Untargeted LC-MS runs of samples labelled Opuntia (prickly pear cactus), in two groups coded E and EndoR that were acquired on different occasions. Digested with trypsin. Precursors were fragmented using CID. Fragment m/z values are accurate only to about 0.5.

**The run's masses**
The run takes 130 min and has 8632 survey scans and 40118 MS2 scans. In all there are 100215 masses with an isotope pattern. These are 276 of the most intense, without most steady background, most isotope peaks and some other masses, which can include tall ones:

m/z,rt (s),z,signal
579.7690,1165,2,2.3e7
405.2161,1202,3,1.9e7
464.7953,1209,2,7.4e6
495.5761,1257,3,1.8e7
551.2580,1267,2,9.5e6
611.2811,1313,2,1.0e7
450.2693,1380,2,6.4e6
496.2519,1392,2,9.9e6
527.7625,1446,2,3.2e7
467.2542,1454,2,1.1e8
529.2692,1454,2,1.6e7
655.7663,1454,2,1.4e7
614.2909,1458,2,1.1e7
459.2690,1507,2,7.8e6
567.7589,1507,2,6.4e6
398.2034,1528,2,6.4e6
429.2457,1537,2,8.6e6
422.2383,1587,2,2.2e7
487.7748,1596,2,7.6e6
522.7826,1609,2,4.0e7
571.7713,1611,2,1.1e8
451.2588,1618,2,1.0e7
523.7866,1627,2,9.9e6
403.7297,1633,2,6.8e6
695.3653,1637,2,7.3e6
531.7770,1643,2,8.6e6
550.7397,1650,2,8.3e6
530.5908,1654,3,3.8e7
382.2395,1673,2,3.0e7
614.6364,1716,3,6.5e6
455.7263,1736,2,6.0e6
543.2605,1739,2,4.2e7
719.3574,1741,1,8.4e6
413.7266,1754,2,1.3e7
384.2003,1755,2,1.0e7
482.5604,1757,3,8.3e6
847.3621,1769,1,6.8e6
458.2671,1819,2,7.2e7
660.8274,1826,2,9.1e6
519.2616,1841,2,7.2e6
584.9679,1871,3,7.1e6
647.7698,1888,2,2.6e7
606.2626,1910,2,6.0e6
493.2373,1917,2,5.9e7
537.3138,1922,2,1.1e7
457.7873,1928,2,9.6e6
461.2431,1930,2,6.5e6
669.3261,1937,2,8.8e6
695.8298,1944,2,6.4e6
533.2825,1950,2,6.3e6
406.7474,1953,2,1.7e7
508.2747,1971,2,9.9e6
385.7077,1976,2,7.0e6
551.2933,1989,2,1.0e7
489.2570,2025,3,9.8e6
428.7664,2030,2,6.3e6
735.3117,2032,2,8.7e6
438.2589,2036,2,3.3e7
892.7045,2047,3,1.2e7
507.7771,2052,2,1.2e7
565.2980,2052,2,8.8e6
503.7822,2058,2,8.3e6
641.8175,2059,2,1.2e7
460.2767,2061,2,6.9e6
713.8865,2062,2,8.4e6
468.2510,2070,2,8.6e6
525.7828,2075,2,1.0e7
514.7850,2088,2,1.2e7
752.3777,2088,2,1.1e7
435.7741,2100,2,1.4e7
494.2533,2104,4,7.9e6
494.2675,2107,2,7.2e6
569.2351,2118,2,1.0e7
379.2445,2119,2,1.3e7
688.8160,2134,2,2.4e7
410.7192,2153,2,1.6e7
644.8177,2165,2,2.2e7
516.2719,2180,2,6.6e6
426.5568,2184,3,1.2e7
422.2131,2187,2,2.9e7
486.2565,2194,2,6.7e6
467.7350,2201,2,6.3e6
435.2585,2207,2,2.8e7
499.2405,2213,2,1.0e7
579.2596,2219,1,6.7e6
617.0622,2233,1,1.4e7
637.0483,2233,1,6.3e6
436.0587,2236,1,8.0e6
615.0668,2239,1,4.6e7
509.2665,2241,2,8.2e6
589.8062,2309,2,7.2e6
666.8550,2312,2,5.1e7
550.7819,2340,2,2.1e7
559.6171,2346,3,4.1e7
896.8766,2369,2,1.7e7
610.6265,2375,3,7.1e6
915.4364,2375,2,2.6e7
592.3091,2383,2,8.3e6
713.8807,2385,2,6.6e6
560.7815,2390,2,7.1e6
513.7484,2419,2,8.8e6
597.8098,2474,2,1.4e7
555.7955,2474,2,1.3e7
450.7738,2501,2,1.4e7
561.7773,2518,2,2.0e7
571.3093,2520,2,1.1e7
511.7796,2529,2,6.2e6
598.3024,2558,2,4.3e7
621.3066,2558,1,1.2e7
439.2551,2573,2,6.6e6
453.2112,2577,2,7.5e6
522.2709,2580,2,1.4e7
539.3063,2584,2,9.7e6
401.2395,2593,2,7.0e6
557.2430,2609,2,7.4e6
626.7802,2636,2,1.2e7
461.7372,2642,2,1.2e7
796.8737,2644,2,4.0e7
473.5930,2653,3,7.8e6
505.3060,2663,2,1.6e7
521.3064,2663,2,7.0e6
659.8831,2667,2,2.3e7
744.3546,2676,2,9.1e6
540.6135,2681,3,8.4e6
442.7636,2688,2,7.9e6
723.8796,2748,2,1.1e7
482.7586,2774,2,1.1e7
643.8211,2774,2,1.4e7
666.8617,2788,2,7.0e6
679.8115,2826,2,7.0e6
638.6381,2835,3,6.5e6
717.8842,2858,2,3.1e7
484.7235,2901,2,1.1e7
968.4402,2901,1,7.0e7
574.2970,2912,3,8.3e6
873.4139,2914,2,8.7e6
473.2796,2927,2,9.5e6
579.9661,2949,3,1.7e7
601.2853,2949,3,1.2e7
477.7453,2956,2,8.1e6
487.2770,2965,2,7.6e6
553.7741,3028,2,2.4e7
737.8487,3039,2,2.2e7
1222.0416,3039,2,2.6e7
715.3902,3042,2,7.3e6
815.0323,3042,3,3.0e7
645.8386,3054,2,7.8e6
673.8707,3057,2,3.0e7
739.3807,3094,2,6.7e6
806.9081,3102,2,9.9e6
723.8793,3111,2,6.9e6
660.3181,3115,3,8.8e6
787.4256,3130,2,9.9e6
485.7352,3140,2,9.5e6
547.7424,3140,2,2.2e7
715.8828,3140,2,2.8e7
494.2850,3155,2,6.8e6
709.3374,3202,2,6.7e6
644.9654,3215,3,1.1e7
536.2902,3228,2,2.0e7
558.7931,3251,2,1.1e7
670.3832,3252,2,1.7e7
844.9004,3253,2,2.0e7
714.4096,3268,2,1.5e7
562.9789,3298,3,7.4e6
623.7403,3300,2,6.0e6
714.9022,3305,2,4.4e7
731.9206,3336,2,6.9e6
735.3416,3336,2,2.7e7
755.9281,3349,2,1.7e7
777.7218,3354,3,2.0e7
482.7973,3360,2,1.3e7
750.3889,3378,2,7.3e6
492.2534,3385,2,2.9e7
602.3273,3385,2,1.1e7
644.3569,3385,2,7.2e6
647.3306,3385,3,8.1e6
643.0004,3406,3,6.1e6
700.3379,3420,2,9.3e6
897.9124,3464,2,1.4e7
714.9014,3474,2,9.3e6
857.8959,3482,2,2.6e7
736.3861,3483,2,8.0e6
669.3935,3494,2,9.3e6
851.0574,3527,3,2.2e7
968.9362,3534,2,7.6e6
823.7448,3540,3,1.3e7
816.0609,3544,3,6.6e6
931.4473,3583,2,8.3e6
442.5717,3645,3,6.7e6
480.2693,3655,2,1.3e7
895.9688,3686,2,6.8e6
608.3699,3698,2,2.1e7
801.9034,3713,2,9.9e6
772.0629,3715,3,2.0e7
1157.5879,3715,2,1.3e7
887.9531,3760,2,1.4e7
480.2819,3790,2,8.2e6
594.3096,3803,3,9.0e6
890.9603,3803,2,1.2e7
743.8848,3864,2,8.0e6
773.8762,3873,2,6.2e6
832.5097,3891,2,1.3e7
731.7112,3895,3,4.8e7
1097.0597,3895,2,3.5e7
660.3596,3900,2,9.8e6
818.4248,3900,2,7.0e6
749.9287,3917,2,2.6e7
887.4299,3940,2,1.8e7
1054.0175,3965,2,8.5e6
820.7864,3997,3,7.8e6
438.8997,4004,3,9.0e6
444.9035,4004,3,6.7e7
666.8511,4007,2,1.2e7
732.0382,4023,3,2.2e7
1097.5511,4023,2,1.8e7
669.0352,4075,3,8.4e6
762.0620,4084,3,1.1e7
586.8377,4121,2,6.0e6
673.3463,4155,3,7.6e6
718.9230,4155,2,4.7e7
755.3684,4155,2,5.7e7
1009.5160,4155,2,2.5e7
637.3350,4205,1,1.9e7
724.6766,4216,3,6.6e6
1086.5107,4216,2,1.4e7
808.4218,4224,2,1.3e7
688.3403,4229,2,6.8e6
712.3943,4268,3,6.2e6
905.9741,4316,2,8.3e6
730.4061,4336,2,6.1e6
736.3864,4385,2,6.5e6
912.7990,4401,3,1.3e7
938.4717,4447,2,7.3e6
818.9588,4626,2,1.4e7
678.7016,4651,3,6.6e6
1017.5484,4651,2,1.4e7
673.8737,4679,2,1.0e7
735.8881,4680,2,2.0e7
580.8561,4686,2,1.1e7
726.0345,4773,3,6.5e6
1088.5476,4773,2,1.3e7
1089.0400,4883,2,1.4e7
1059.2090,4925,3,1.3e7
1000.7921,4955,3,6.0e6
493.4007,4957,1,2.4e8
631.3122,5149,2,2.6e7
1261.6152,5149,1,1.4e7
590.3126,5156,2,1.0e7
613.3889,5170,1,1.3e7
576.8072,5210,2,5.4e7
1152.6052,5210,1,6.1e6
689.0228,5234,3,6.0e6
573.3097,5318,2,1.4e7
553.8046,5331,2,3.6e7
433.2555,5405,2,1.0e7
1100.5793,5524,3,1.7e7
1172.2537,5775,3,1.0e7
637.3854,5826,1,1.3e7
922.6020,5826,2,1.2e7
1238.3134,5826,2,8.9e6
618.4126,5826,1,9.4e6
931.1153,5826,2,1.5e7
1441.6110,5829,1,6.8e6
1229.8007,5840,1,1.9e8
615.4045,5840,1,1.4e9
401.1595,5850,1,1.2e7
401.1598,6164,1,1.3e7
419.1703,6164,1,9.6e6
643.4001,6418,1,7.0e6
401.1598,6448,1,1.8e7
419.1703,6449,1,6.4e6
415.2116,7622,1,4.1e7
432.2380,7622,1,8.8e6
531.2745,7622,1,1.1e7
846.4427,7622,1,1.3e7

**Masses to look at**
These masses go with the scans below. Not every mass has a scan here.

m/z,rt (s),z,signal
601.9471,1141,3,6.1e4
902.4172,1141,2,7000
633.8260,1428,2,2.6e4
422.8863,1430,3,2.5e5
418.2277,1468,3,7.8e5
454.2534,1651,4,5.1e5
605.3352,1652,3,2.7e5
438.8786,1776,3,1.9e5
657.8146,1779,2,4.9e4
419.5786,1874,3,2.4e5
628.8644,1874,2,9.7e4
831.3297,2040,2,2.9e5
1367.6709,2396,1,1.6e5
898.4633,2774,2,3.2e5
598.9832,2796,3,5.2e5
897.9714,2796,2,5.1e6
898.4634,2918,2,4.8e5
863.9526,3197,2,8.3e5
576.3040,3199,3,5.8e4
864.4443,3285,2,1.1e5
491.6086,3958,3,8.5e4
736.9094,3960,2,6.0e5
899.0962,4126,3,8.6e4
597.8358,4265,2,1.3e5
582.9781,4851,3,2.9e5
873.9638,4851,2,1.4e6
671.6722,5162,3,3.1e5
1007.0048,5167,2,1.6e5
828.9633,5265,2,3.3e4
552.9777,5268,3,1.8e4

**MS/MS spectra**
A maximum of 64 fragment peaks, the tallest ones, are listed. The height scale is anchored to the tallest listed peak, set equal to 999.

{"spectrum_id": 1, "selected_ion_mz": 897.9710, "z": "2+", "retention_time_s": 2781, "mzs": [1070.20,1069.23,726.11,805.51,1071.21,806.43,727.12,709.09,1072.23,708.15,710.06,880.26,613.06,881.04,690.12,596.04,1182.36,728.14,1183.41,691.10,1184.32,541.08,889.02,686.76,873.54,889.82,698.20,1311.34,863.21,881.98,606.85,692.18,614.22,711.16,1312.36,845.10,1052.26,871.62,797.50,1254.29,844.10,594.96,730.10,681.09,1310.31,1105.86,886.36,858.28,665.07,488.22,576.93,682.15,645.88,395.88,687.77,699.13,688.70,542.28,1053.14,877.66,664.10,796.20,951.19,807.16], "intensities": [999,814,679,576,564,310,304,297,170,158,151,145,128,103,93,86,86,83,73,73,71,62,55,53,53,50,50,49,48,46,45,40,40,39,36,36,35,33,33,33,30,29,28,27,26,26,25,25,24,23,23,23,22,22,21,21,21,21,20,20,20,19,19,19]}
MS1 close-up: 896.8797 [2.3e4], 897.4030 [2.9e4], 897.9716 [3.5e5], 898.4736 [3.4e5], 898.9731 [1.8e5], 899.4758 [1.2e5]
Annotation:
y9 1069.23
b8 726.11
y15²⁺ 805.51
b8 13C 727.12
b8-NH3 709.09
b8-H2O 708.15
b8-NH3 13C 710.06
b7 613.06
b7-NH3 596.04
y10 1182.36
y10 13C 1183.41
a8 698.20
b7 13C 614.22
y9-NH3 1052.26
y7 844.10
b7-H2O 594.96
y6 730.10
y4 488.22
y9-NH3 13C 1053.14
b10 951.19
Ranked matches:
- ANPTTGAIPQNELNNLK, probability 99%

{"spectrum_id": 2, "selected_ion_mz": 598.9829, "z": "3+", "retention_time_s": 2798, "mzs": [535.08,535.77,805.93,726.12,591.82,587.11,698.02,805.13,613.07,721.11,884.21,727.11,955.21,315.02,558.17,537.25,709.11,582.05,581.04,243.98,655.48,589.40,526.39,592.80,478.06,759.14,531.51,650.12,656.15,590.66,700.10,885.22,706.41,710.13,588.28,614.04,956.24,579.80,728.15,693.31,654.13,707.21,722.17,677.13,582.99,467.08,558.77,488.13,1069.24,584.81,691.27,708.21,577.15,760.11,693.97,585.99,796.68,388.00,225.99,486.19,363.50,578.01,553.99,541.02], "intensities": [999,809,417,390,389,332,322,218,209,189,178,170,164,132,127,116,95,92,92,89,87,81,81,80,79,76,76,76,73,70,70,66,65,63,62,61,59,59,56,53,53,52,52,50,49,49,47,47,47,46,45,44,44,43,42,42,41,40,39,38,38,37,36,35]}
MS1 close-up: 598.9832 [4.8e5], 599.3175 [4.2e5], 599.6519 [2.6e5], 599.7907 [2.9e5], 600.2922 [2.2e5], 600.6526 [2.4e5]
Annotation:
y9²⁺ 535.08
y10²⁺ 591.82
b7 613.07
y9-H2O²⁺ 526.39
y12²⁺ 656.15
y13²⁺ 706.41
b7 13C 614.04
Ranked matches:
- ANPTTGAIPQNELNNLK, probability 90%

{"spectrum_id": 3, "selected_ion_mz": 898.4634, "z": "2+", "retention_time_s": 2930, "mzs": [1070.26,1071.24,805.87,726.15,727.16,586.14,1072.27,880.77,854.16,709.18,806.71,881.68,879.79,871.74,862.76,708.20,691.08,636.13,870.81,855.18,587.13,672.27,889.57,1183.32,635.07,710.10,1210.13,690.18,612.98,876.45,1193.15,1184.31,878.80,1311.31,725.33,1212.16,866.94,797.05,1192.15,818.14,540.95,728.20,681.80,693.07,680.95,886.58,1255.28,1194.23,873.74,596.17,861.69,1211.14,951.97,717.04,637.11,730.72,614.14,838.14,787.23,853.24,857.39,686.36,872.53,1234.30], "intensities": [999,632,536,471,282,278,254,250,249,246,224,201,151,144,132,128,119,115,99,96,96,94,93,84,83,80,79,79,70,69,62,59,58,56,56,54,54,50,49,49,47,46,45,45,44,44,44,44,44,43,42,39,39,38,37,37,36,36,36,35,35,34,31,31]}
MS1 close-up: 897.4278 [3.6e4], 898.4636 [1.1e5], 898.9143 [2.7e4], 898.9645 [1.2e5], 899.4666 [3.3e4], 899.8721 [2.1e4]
Annotation:
y9 1070.26
y9 13C 1071.24
y15²⁺ 805.87
b8 726.15
b8 13C 727.16
b8-NH3 709.18
y16²⁺ 862.76
b8-H2O 708.20
precursor-H2O²⁺ 889.57
y10 1183.32
b8-NH3 13C 710.10
b7 612.98
y10 13C 1184.31
b7-NH3 596.17
b7 13C 614.14
Ranked matches:
- ANPTTGAIPQNELN[+0.9840]NLK, probability 20%
- ANPTTGAIPQNELNN[+0.9840]LK, probability 15%
- ANPTTGAIPQN[+0.9840]ELNNLK, probability 15%

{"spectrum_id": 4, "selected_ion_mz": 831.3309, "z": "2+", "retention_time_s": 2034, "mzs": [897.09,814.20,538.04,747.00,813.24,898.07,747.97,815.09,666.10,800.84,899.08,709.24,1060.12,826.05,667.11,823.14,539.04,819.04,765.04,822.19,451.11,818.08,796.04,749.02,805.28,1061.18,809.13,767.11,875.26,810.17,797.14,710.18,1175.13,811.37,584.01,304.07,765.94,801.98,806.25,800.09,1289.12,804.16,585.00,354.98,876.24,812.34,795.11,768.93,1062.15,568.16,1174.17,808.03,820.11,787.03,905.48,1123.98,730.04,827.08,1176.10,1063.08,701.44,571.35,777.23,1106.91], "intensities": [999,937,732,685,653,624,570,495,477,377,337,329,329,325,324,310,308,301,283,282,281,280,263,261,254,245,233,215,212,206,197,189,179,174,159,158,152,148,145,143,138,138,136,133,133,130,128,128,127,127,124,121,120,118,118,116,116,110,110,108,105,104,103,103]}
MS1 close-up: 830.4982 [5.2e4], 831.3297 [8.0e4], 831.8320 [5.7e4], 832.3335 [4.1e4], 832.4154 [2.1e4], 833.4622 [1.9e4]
Annotation:
y7 897.09
y4 538.04
b6-H2O 747.00
y7 13C 898.07
y5 666.10
y11²⁺ 709.24
y8 1060.12
y6 826.05
precursor-NH3²⁺ 823.14
y4 13C 539.04
b6 765.04
precursor-H2O²⁺ 822.19
y3 451.11
b7-H2O 818.08
y8 13C 1061.18
y6-NH3 809.13
b5-H2O 584.01
y2 304.07
b6 13C 765.94
y10 1289.12
b3-H2O 354.98
y9 1174.17
y6 13C 827.08
Ranked matches:
- EDQDNYAC[+57.0215]QSFER, probability 99%

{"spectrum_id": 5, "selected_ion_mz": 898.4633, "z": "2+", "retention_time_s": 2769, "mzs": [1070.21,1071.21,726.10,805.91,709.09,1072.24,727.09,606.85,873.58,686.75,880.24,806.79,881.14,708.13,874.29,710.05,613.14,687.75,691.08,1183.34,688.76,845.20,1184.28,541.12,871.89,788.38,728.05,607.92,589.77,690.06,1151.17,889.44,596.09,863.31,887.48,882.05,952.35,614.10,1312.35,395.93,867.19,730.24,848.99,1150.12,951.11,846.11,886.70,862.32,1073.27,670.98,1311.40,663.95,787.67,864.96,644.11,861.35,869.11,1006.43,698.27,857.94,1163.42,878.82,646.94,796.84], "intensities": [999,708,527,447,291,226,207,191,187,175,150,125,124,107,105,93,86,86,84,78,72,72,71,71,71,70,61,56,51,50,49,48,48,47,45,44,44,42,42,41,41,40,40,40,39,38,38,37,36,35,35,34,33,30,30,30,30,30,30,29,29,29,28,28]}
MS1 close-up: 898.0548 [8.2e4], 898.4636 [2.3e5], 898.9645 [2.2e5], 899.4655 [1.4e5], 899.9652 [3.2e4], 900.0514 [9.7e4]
Annotation:
y9 1070.21
y9 13C 1071.21
b8 726.10
y15²⁺ 805.91
b8-NH3 709.09
b8 13C 727.09
b8-H2O 708.13
b8-NH3 13C 710.05
b7 613.14
y10 1183.34
y7 845.20
y10 13C 1184.28
b7-NH3 596.09
b7 13C 614.10
y6 730.24
b10 951.11
y7 13C 846.11
y12 1311.40
Ranked matches:
- ANPTTGAIPQN[+0.9840]ELNNLK, probability 30%
- ANPTTGAIPQNELN[+0.9840]NLK, probability 5%
- ANPTTGAIPQNELNN[+0.9840]LK, probability 5%
- ANPTTGAIPQ[+0.9840]NELNNLK, probability 5%

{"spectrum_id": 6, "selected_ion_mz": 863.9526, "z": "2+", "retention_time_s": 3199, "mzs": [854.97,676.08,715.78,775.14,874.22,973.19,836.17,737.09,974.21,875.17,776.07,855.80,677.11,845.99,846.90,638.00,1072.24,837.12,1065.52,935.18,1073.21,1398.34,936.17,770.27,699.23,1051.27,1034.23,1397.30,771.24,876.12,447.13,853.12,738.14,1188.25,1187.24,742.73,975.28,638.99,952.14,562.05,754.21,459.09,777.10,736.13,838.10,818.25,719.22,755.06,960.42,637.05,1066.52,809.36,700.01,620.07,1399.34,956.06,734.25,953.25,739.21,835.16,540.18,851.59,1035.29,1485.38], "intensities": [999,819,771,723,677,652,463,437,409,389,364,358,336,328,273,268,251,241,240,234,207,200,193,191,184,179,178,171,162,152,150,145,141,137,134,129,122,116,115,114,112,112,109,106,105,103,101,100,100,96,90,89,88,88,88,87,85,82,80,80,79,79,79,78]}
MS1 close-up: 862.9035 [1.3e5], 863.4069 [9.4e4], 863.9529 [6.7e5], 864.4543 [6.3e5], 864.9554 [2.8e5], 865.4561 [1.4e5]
Annotation:
precursor-H2O²⁺ 854.97
y7 676.08
y8 775.14
y9 874.22
y10 973.19
b8-NH3 836.17
b7-NH3 737.09
y10 13C 974.21
y9 13C 875.17
y8 13C 776.07
y7 13C 677.11
b6-NH3 638.00
y11 1072.24
b8-NH3 13C 837.12
b9-NH3 935.18
y11 13C 1073.21
y14²⁺ 699.23
b10 1051.27
y5 447.13
b8 853.12
b7-NH3 13C 738.14
y15²⁺ 742.73
b6-NH3 13C 638.99
y6 562.05
b7 754.21
b7-H2O 736.13
b6-H2O 637.05
b8-H2O 835.16
b5 540.18
Ranked matches:
- QNSPLDVVVVNDSGGVK, probability 99%

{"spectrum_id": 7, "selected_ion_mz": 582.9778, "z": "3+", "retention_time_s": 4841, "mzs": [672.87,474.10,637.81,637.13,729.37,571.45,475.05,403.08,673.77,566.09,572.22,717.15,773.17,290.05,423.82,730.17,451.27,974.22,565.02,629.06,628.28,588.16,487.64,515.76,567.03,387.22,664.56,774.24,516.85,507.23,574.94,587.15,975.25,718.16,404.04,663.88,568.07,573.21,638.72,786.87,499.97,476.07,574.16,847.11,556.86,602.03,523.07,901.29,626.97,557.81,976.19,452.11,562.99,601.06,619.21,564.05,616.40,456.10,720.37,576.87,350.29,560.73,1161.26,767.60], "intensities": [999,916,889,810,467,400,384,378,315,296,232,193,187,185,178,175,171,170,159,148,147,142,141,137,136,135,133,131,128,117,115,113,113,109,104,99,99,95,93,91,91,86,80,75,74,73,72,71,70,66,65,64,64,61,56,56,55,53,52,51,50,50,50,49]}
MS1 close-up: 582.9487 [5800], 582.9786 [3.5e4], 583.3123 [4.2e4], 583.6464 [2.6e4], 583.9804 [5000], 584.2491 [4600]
Annotation:
b11²⁺ 672.87
y4 474.10
b10²⁺ 637.81
b12²⁺ 729.37
y4 13C 475.05
y3 403.08
b6 717.15
y6 773.17
y2 290.05
b7²⁺ 423.82
y7²⁺ 451.27
b8 974.22
y9²⁺ 565.02
b10-H2O²⁺ 628.28
b8²⁺ 487.64
y8²⁺ 515.76
y6²⁺ 387.22
y5 587.15
b8 13C 975.25
b6 13C 718.16
y3 13C 404.04
b11-H2O²⁺ 663.88
b13²⁺ 786.87
y7 901.29
b5-NH3 601.06
y4-H2O 456.10
b12-H2O²⁺ 720.37
precursor-H2O³⁺ 576.87
Ranked matches:
- QQLFTVEQWLALDR, probability 99%

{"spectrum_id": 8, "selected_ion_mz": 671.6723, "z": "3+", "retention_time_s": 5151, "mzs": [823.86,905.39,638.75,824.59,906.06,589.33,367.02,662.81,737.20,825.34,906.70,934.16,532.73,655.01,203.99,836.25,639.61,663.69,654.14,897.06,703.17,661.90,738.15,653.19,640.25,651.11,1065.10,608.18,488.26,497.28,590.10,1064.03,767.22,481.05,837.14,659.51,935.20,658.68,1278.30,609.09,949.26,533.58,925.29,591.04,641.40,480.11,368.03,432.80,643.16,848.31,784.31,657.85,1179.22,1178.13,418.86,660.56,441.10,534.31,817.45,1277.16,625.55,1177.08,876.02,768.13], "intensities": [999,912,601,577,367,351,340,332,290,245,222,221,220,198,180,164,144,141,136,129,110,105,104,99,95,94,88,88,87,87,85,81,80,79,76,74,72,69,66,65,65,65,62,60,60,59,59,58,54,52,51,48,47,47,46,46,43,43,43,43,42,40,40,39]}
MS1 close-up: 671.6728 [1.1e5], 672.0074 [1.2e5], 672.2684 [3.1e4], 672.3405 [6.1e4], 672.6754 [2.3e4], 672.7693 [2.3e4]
Annotation:
b16²⁺ 823.86
b17²⁺ 905.39
b13²⁺ 638.75
b12²⁺ 589.33
y3 367.02
y6 737.20
b18²⁺ 934.16
b11²⁺ 532.73
y2 203.99
y7 836.25
b14²⁺ 703.17
y6 13C 738.15
y5 608.18
b10-H2O²⁺ 488.26
b10²⁺ 497.28
b15²⁺ 767.22
y7 13C 837.14
y8 949.26
y4 480.11
y3 13C 368.03
Ranked matches:
- GPGTAMEYSVALVEQLYGK, probability 90%

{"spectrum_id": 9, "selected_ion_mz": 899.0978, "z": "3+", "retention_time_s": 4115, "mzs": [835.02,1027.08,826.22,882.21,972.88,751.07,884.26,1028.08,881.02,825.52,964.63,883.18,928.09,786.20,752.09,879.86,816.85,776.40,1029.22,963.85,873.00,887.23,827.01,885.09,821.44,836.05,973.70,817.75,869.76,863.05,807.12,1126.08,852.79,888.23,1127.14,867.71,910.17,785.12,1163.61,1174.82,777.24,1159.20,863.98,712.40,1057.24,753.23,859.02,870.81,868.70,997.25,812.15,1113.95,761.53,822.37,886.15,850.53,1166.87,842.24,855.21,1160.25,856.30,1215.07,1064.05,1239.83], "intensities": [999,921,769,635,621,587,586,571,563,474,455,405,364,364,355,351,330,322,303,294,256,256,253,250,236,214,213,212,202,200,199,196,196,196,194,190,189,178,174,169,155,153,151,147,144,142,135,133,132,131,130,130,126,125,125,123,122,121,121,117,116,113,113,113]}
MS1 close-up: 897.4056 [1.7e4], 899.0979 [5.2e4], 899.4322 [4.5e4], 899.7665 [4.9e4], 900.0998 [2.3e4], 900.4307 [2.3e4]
Annotation:
b15²⁺ 835.02
y9 1027.08
b17²⁺ 972.88
y7 751.07
y16²⁺ 884.26
y9 13C 1028.08
b8 928.09
y7 13C 752.09
y10 1126.08
b8-H2O 910.17
b14²⁺ 785.12
Ranked matches:
- AYHEQLSVPEITNSVFEPSSMMAK, probability 70%

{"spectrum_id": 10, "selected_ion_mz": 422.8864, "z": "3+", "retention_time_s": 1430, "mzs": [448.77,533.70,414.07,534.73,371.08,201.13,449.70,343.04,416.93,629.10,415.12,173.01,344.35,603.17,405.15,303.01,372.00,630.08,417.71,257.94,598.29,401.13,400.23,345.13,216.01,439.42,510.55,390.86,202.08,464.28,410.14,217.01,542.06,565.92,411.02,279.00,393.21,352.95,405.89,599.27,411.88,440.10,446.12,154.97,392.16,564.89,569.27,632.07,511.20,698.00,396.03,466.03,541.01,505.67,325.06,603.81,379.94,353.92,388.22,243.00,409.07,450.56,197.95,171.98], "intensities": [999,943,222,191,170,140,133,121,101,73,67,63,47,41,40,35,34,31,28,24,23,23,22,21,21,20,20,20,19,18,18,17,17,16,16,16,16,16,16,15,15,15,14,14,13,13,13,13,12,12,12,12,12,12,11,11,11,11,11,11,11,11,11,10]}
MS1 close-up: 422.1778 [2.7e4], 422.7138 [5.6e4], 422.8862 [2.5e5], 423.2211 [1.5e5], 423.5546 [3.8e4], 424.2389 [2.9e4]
Annotation:
y8²⁺ 448.77
y10²⁺ 533.70
b4 371.08
b2 201.13
a4 343.04
precursor-H2O³⁺ 416.93
b4 13C 372.00
b3 257.94
y11²⁺ 598.29
y7²⁺ 400.23
Ranked matches:
- AEGIPTESHAVR, probability 99%

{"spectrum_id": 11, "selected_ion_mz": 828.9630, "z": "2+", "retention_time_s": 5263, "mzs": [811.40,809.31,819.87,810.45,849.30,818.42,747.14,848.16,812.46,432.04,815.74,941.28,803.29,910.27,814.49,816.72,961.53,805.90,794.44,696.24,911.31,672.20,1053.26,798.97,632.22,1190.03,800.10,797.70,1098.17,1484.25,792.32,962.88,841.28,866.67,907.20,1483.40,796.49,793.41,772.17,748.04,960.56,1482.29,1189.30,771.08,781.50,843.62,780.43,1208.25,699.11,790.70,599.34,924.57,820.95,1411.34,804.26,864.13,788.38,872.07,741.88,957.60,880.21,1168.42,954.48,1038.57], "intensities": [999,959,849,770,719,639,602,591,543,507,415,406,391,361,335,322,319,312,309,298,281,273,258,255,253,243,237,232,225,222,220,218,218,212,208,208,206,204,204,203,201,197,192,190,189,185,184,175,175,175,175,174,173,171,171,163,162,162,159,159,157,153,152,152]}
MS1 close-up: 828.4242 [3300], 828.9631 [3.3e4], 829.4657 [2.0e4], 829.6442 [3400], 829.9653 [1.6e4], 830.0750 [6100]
Annotation:
b8 809.31
precursor-H2O²⁺ 819.87
y7 747.14
y8 848.16
y4 432.04
b9 910.27
y9 961.53
b7 696.24
y6 632.22
y7 13C 748.04
y11 1189.30
Ranked matches:
- GLIAIDLLTDTVDAAR, probability 99%

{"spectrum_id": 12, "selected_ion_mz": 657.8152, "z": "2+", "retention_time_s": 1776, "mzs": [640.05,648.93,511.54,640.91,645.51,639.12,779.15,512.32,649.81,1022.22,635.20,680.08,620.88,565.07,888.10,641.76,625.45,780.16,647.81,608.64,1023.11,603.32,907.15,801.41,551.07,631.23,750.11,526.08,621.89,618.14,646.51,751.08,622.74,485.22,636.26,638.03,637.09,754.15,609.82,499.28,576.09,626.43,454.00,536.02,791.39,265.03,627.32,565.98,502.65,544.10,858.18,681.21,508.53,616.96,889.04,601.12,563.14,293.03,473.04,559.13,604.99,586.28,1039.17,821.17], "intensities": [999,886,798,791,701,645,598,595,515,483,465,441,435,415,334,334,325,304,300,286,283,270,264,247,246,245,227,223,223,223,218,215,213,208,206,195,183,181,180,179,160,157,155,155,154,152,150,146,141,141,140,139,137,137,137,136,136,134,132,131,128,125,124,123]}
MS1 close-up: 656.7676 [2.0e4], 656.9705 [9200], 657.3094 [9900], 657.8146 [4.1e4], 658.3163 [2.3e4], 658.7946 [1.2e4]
Annotation:
precursor-H2O²⁺ 648.93
y9²⁺ 511.54
y7 779.15
y9 1022.22
b5 635.20
y6 680.08
y5 565.07
y7 13C 780.16
y9 13C 1023.11
y8 907.15
b6 750.11
b5-NH3 618.14
b5 13C 636.26
y8²⁺ 454.00
b4 536.02
a2 265.03
y5 13C 565.98
y6 13C 681.21
b2 293.03
b9 1039.17
b7 821.17
Ranked matches:
- YEDKVDAFAEK, probability 99%

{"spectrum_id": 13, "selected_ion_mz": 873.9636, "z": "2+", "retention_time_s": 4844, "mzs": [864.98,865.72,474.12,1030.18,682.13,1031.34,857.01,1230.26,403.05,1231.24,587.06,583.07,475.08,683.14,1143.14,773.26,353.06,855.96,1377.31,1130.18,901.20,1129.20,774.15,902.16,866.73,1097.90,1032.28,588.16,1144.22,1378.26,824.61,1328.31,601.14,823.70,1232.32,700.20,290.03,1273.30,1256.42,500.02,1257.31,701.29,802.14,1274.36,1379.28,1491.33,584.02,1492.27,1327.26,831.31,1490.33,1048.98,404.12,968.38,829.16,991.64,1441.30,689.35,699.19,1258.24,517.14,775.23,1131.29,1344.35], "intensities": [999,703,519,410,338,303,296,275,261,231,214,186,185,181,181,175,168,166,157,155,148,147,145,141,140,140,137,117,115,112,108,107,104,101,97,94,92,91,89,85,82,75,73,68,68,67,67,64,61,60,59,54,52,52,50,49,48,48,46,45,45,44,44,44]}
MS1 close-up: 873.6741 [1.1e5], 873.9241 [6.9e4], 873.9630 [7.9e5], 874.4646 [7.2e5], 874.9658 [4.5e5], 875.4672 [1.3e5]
The same neutral mass as scan 7, in a different charge state and at about the same time. Shared peaks include that scan's y2, y3, y4, y5, y6 and y7.
Annotation:
precursor-H2O²⁺ 864.98
precursor-NH3²⁺ 865.72
y4 474.12
y8 1030.18
y8 13C 1031.34
y10 1230.26
y3 403.05
y10 13C 1231.24
y5 587.06
y4 13C 475.08
b9-NH3 1143.14
y6 773.26
b3-NH3 353.06
y11 1377.31
y7 901.20
y9 1129.20
b9-NH3 13C 1144.22
y11 13C 1378.26
b5-NH3 601.14
b6-NH3 700.20
y2 290.03
b10 1273.30
b10-NH3 1256.42
b4-NH3 500.02
b10-NH3 13C 1257.31
b10 13C 1274.36
b11-NH3 1327.26
y3 13C 404.12
b7-NH3 829.16
b6-H2O 699.19
b4 517.14
b11 1344.35
Ranked matches:
- QQLFTVEQWLALDR, probability 99%

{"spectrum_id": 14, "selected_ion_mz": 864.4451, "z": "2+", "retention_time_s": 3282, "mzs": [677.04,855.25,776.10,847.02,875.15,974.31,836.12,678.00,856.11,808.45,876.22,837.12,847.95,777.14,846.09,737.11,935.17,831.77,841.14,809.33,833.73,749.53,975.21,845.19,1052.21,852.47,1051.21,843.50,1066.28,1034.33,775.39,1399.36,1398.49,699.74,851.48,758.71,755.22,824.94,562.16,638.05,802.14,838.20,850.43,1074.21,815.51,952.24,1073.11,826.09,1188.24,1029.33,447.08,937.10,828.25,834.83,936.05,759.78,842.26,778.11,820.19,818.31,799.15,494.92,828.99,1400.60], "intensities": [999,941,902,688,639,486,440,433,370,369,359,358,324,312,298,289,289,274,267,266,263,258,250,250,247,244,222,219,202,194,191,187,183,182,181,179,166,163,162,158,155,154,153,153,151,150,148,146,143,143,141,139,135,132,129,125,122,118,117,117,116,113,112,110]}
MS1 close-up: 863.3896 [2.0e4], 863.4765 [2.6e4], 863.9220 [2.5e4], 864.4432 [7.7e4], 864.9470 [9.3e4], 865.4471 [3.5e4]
Against scan 6, the neutral mass is about 0.99 Da heavier. The peaks in common include scan 6's b10, y5 and y6.
Annotation:
y7 677.04
precursor-H2O²⁺ 855.25
y8 776.10
y9 875.15
y10 974.31
y7 13C 678.00
y9 13C 876.22
y8 13C 777.14
b7-NH3 737.11
b9-NH3 935.17
y10 13C 975.21
b10 1051.21
b10-NH3 1034.33
y14 13C 1399.36
y14 1398.49
y14²⁺ 699.74
y6 562.16
b6-NH3 638.05
b9 952.24
y12 1188.24
y5 447.08
b9-NH3 13C 936.05
Ranked matches:
- QNSPLDVVVVN[+0.9840]DSGGVK, probability 98%

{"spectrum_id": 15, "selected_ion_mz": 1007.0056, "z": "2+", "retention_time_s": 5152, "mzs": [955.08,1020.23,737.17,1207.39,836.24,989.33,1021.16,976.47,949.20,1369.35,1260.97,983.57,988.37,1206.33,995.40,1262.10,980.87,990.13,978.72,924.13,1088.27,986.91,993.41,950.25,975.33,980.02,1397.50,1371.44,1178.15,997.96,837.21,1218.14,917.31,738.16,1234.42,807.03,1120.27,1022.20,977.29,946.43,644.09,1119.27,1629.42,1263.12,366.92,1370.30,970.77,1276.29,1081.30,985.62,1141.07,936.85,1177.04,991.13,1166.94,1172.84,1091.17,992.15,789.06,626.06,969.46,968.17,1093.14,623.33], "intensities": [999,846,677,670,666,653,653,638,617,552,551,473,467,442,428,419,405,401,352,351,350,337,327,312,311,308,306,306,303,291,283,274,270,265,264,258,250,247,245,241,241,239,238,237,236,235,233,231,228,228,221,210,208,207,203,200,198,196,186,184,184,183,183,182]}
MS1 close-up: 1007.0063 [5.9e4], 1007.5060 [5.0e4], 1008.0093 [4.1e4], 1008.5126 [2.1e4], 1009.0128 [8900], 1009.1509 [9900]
Same neutral mass as scan 8, at another charge and at about the same time. The peaks in common include scan 8's y3, y6, y7 and y8.
Annotation:
y9 1020.23
y6 737.17
y7 836.24
y9 13C 1021.16
y8 949.20
y12 1369.35
y11 1206.33
y18²⁺ 978.72
y8 13C 950.25
precursor-H2O²⁺ 997.96
y7 13C 837.21
y6 13C 738.16
b8 807.03
b7 644.09
y10 1119.27
y14 or b16-NH3 1629.42
y3 366.92
y12 13C 1370.30
b13 1276.29
b8-H2O 789.06
b7-H2O 626.06
Ranked matches:
- GPGTAMEYSVALVEQLYGK, probability 99%

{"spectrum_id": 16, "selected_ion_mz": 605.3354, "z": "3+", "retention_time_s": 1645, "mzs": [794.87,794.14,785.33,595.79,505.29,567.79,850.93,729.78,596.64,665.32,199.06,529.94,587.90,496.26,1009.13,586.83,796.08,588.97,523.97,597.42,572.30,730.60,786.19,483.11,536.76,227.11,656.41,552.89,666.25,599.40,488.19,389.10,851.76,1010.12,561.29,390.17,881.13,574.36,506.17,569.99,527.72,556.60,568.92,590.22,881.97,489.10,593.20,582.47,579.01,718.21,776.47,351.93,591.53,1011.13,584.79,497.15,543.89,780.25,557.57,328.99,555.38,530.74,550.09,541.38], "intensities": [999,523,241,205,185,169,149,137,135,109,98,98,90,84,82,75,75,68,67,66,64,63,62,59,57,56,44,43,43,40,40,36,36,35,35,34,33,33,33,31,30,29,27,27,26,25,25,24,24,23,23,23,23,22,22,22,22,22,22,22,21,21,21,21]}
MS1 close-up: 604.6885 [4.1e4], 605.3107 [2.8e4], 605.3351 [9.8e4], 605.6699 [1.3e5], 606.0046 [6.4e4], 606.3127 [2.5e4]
Annotation:
y13²⁺ 794.87
y13-H2O²⁺ 785.33
y14³⁺ 567.79
y14²⁺ 850.93
y12²⁺ 729.78
y11²⁺ 665.32
a2 199.06
y13³⁺ 529.94
y9²⁺ 536.76
b2 227.11
Ranked matches:
- IIEEEKPKEETVITR, probability 99%

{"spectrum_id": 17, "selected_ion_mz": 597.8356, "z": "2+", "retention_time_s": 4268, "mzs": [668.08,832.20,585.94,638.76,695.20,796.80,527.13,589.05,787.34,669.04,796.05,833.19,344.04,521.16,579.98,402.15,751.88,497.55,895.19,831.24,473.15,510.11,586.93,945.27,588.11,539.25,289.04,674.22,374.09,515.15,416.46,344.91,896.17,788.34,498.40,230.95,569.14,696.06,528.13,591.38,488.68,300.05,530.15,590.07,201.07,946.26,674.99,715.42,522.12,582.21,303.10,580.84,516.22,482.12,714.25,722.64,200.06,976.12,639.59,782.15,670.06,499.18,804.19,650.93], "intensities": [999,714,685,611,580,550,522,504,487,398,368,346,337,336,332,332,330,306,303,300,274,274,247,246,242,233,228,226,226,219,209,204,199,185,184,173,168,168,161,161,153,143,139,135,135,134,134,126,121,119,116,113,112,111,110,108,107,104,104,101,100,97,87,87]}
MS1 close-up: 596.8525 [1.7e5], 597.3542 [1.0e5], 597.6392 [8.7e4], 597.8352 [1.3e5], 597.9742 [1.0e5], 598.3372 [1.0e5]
Annotation:
y5 668.08
b5 527.13
precursor-H2O²⁺ 589.05
y5 13C 669.04
y4 521.16
y8²⁺ 497.55
y7 895.19
b5-NH3 510.11
b6 674.22
y3 374.09
y7 13C 896.17
b5 13C 528.13
b3 300.05
b2 201.07
y4 13C 522.12
y2 303.10
b7-NH3 804.19
Ranked matches:
- SLVNIFFAQR, probability 98%

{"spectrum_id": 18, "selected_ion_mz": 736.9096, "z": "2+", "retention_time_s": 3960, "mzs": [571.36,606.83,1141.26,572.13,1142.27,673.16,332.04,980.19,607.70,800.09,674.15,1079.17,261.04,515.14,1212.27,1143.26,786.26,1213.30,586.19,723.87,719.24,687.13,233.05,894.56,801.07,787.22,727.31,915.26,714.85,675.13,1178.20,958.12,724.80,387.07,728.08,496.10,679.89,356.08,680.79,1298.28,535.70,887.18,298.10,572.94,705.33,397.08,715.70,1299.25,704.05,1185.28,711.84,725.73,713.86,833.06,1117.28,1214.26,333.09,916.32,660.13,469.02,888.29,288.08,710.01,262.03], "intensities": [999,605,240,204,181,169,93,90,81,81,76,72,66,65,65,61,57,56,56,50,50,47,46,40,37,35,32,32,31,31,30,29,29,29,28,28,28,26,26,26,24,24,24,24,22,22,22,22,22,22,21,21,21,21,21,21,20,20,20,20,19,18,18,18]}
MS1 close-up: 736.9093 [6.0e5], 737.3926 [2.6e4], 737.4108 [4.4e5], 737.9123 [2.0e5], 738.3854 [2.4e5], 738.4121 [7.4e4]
Annotation:
y10²⁺ 571.36
y11²⁺ 606.83
y10 1141.26
y10 13C 1142.27
y6 673.16
b3 332.04
b7 800.09
y6 13C 674.15
b2 261.04
y4 515.14
y7 786.26
y5 586.19
b6 687.13
a2 233.05
b7 13C 801.07
y7 13C 787.22
y8 915.26
y3 387.07
b8 887.18
b11 1185.28
y8 13C 916.32
y2 288.08
Ranked matches:
- LFAPEEISAQVLR, probability 99%

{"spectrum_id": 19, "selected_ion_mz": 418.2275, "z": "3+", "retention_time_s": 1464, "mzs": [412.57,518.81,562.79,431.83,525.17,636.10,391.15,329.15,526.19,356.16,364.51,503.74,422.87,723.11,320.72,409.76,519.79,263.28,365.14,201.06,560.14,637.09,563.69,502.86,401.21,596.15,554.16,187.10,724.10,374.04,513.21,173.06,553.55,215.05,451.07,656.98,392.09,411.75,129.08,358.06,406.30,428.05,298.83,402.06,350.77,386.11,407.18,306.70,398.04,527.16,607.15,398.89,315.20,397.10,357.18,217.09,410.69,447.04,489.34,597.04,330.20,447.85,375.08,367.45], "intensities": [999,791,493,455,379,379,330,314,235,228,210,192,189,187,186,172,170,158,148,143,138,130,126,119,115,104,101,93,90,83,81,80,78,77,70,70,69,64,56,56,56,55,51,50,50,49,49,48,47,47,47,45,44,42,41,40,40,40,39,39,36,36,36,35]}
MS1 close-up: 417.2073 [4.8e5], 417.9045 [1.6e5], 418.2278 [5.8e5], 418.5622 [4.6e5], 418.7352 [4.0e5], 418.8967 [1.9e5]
Annotation:
y10²⁺ 562.79
y8²⁺ 431.83
y5 525.17
b3 391.15
b5²⁺ 329.15
b6²⁺ 364.51
y5²⁺ 263.28
y2-NH3 201.06
y6 596.15
b3-NH3 374.04
b3 13C 392.09
y4 428.05
y9²⁺ 489.34
y6 13C 597.04
Ranked matches:
- KFDEHAPPLAK, probability 99%

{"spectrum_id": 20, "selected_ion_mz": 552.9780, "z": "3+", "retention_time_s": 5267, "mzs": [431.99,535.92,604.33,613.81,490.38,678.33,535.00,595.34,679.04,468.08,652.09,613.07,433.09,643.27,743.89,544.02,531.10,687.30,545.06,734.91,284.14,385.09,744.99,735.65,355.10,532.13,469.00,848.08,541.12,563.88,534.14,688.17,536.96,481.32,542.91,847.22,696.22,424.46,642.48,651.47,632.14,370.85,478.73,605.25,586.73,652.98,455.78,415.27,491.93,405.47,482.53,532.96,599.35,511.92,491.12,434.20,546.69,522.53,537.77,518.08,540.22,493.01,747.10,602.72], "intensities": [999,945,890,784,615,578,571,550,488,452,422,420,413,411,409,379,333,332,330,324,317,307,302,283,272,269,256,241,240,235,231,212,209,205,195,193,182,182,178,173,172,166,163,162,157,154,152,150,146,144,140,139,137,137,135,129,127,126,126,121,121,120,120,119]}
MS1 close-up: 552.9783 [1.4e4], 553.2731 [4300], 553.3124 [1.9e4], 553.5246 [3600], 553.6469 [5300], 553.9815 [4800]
Same neutral mass as scan 11, at another charge and at about the same time. The peaks in common include that scan's b7, y4, y6 and y7.
Annotation:
y4 431.99
b12-H2O²⁺ 604.33
b12²⁺ 613.81
y11²⁺ 595.34
b5 468.08
y12²⁺ 652.09
y14²⁺ 743.89
y5 531.10
y13²⁺ 687.30
b3 284.14
b4 355.10
b11²⁺ 563.88
y9²⁺ 481.32
b7 696.22
y8²⁺ 424.46
y6 632.14
b9²⁺ 455.78
y7 747.10
Ranked matches:
- GLIAIDLLTDTVDAAR, probability 99%

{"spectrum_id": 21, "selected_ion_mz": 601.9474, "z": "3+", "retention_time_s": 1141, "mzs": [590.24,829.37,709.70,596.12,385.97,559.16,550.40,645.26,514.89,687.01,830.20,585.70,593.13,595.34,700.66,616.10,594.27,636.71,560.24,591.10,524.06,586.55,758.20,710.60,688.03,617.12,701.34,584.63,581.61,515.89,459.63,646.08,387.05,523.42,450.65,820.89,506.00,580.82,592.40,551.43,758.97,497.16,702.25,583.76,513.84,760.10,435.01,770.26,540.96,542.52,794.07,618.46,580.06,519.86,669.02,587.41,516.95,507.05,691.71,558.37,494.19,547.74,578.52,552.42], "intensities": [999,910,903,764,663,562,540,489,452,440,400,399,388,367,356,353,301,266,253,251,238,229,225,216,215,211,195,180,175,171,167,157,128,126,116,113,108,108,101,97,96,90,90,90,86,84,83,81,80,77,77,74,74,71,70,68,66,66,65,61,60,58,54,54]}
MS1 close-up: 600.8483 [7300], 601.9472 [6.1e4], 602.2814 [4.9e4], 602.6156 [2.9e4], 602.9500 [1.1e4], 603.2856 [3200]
Annotation:
b19²⁺ 829.37
b16²⁺ 709.70
precursor-H2O³⁺ 596.12
y4 385.97
b13²⁺ 559.16
b15²⁺ 645.26
y7 687.01
y6 616.10
y8 758.20
y7 13C 688.03
b11²⁺ 459.63
y4 13C 387.05
b12²⁺ 523.42
b11-H2O²⁺ 450.65
y10²⁺ 494.19
Ranked matches:
- HSGGGSYGGGTQAATEPAAK, probability 99%

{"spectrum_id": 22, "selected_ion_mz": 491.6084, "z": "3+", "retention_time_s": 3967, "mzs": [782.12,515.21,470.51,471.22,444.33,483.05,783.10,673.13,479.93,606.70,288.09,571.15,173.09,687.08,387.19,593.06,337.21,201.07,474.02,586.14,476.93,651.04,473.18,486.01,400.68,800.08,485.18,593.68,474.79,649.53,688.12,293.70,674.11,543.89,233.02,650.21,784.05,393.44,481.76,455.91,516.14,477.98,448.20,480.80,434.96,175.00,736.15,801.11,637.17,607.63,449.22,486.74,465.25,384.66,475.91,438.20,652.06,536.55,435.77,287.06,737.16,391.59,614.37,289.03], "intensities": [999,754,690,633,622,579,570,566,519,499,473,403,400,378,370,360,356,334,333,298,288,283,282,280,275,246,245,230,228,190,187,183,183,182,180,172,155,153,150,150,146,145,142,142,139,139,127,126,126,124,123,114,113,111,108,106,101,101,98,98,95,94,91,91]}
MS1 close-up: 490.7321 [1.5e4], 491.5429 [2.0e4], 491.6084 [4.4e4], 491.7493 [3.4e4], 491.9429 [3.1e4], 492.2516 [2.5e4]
Same neutral mass as scan 18, at another charge and at about the same time. Shared peaks include that scan's b6, y2, y3, y4, y5, y6, y10²⁺ and y11²⁺.
Annotation:
y4 515.21
b8²⁺ 444.33
y6 673.13
b9²⁺ 479.93
y11²⁺ 606.70
y2 288.09
y10²⁺ 571.15
b6 687.08
y3 387.19
b11²⁺ 593.06
y6²⁺ 337.21
y5 586.14
b7²⁺ 400.68
b6 13C 688.12
y5²⁺ 293.70
y6 13C 674.11
b10²⁺ 543.89
a2 233.02
y4 13C 516.14
y1 175.00
Ranked matches:
- LFAPEEISAQVLR, probability 99%

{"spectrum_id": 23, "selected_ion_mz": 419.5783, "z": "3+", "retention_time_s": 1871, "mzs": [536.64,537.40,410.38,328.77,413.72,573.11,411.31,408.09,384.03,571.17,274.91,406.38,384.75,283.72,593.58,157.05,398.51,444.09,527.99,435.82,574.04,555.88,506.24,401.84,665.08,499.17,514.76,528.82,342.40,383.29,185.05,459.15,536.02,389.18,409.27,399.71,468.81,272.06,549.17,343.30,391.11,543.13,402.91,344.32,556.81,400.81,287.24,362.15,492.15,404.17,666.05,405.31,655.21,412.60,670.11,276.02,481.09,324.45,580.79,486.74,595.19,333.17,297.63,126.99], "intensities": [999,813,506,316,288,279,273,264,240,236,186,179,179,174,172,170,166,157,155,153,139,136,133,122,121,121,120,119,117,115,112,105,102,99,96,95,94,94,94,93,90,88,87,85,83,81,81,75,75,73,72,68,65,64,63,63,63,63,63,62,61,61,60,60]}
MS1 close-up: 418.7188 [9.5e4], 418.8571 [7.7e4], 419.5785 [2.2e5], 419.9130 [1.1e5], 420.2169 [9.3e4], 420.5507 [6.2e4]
Annotation:
y9²⁺ 536.64
precursor-H2O³⁺ 413.72
b5 571.17
y10²⁺ 593.58
a2 or b3²⁺ 157.05
b10²⁺ 555.88
b9²⁺ 506.24
b2 185.05
y4 459.15
y5²⁺ 287.24
Ranked matches:
- AIKEEINNVVK, probability 99%

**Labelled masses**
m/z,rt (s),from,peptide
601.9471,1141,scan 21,HSGGGSYGGGTQAATEPAAK
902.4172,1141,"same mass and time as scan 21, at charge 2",HSGGGSYGGGTQAATEPAAK
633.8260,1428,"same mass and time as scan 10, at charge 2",AEGIPTESHAVR
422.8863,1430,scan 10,AEGIPTESHAVR
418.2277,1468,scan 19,KFDEHAPPLAK
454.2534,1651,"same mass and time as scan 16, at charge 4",IIEEEKPKEETVITR
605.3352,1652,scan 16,IIEEEKPKEETVITR
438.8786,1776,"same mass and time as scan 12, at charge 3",YEDKVDAFAEK
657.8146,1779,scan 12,YEDKVDAFAEK
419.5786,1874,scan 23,AIKEEINNVVK
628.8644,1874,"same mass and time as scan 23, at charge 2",AIKEEINNVVK
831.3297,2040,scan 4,EDQDNYAC[+57.0215]QSFER
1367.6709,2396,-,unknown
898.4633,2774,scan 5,ANPTTGAIPQN[+0.9840]ELNNLK (only a guess)
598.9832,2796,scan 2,ANPTTGAIPQNELNNLK
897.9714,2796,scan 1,ANPTTGAIPQNELNNLK
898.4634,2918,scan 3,ANPTTGAIPQNELN[+0.9840]NLK (only a guess)
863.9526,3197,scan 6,QNSPLDVVVVNDSGGVK
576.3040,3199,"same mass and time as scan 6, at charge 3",QNSPLDVVVVNDSGGVK
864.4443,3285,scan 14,QNSPLDVVVVN[+0.9840]DSGGVK
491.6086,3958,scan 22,LFAPEEISAQVLR
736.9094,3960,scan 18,LFAPEEISAQVLR
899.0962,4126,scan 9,AYHEQLSVPEITNSVFEPSSMMAK (uncertain)
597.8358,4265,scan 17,SLVNIFFAQR
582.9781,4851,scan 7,QQLFTVEQWLALDR
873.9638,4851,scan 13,QQLFTVEQWLALDR
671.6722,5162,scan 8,GPGTAMEYSVALVEQLYGK
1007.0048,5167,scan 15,GPGTAMEYSVALVEQLYGK
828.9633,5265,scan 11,GLIAIDLLTDTVDAAR
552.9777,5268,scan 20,GLIAIDLLTDTVDAAR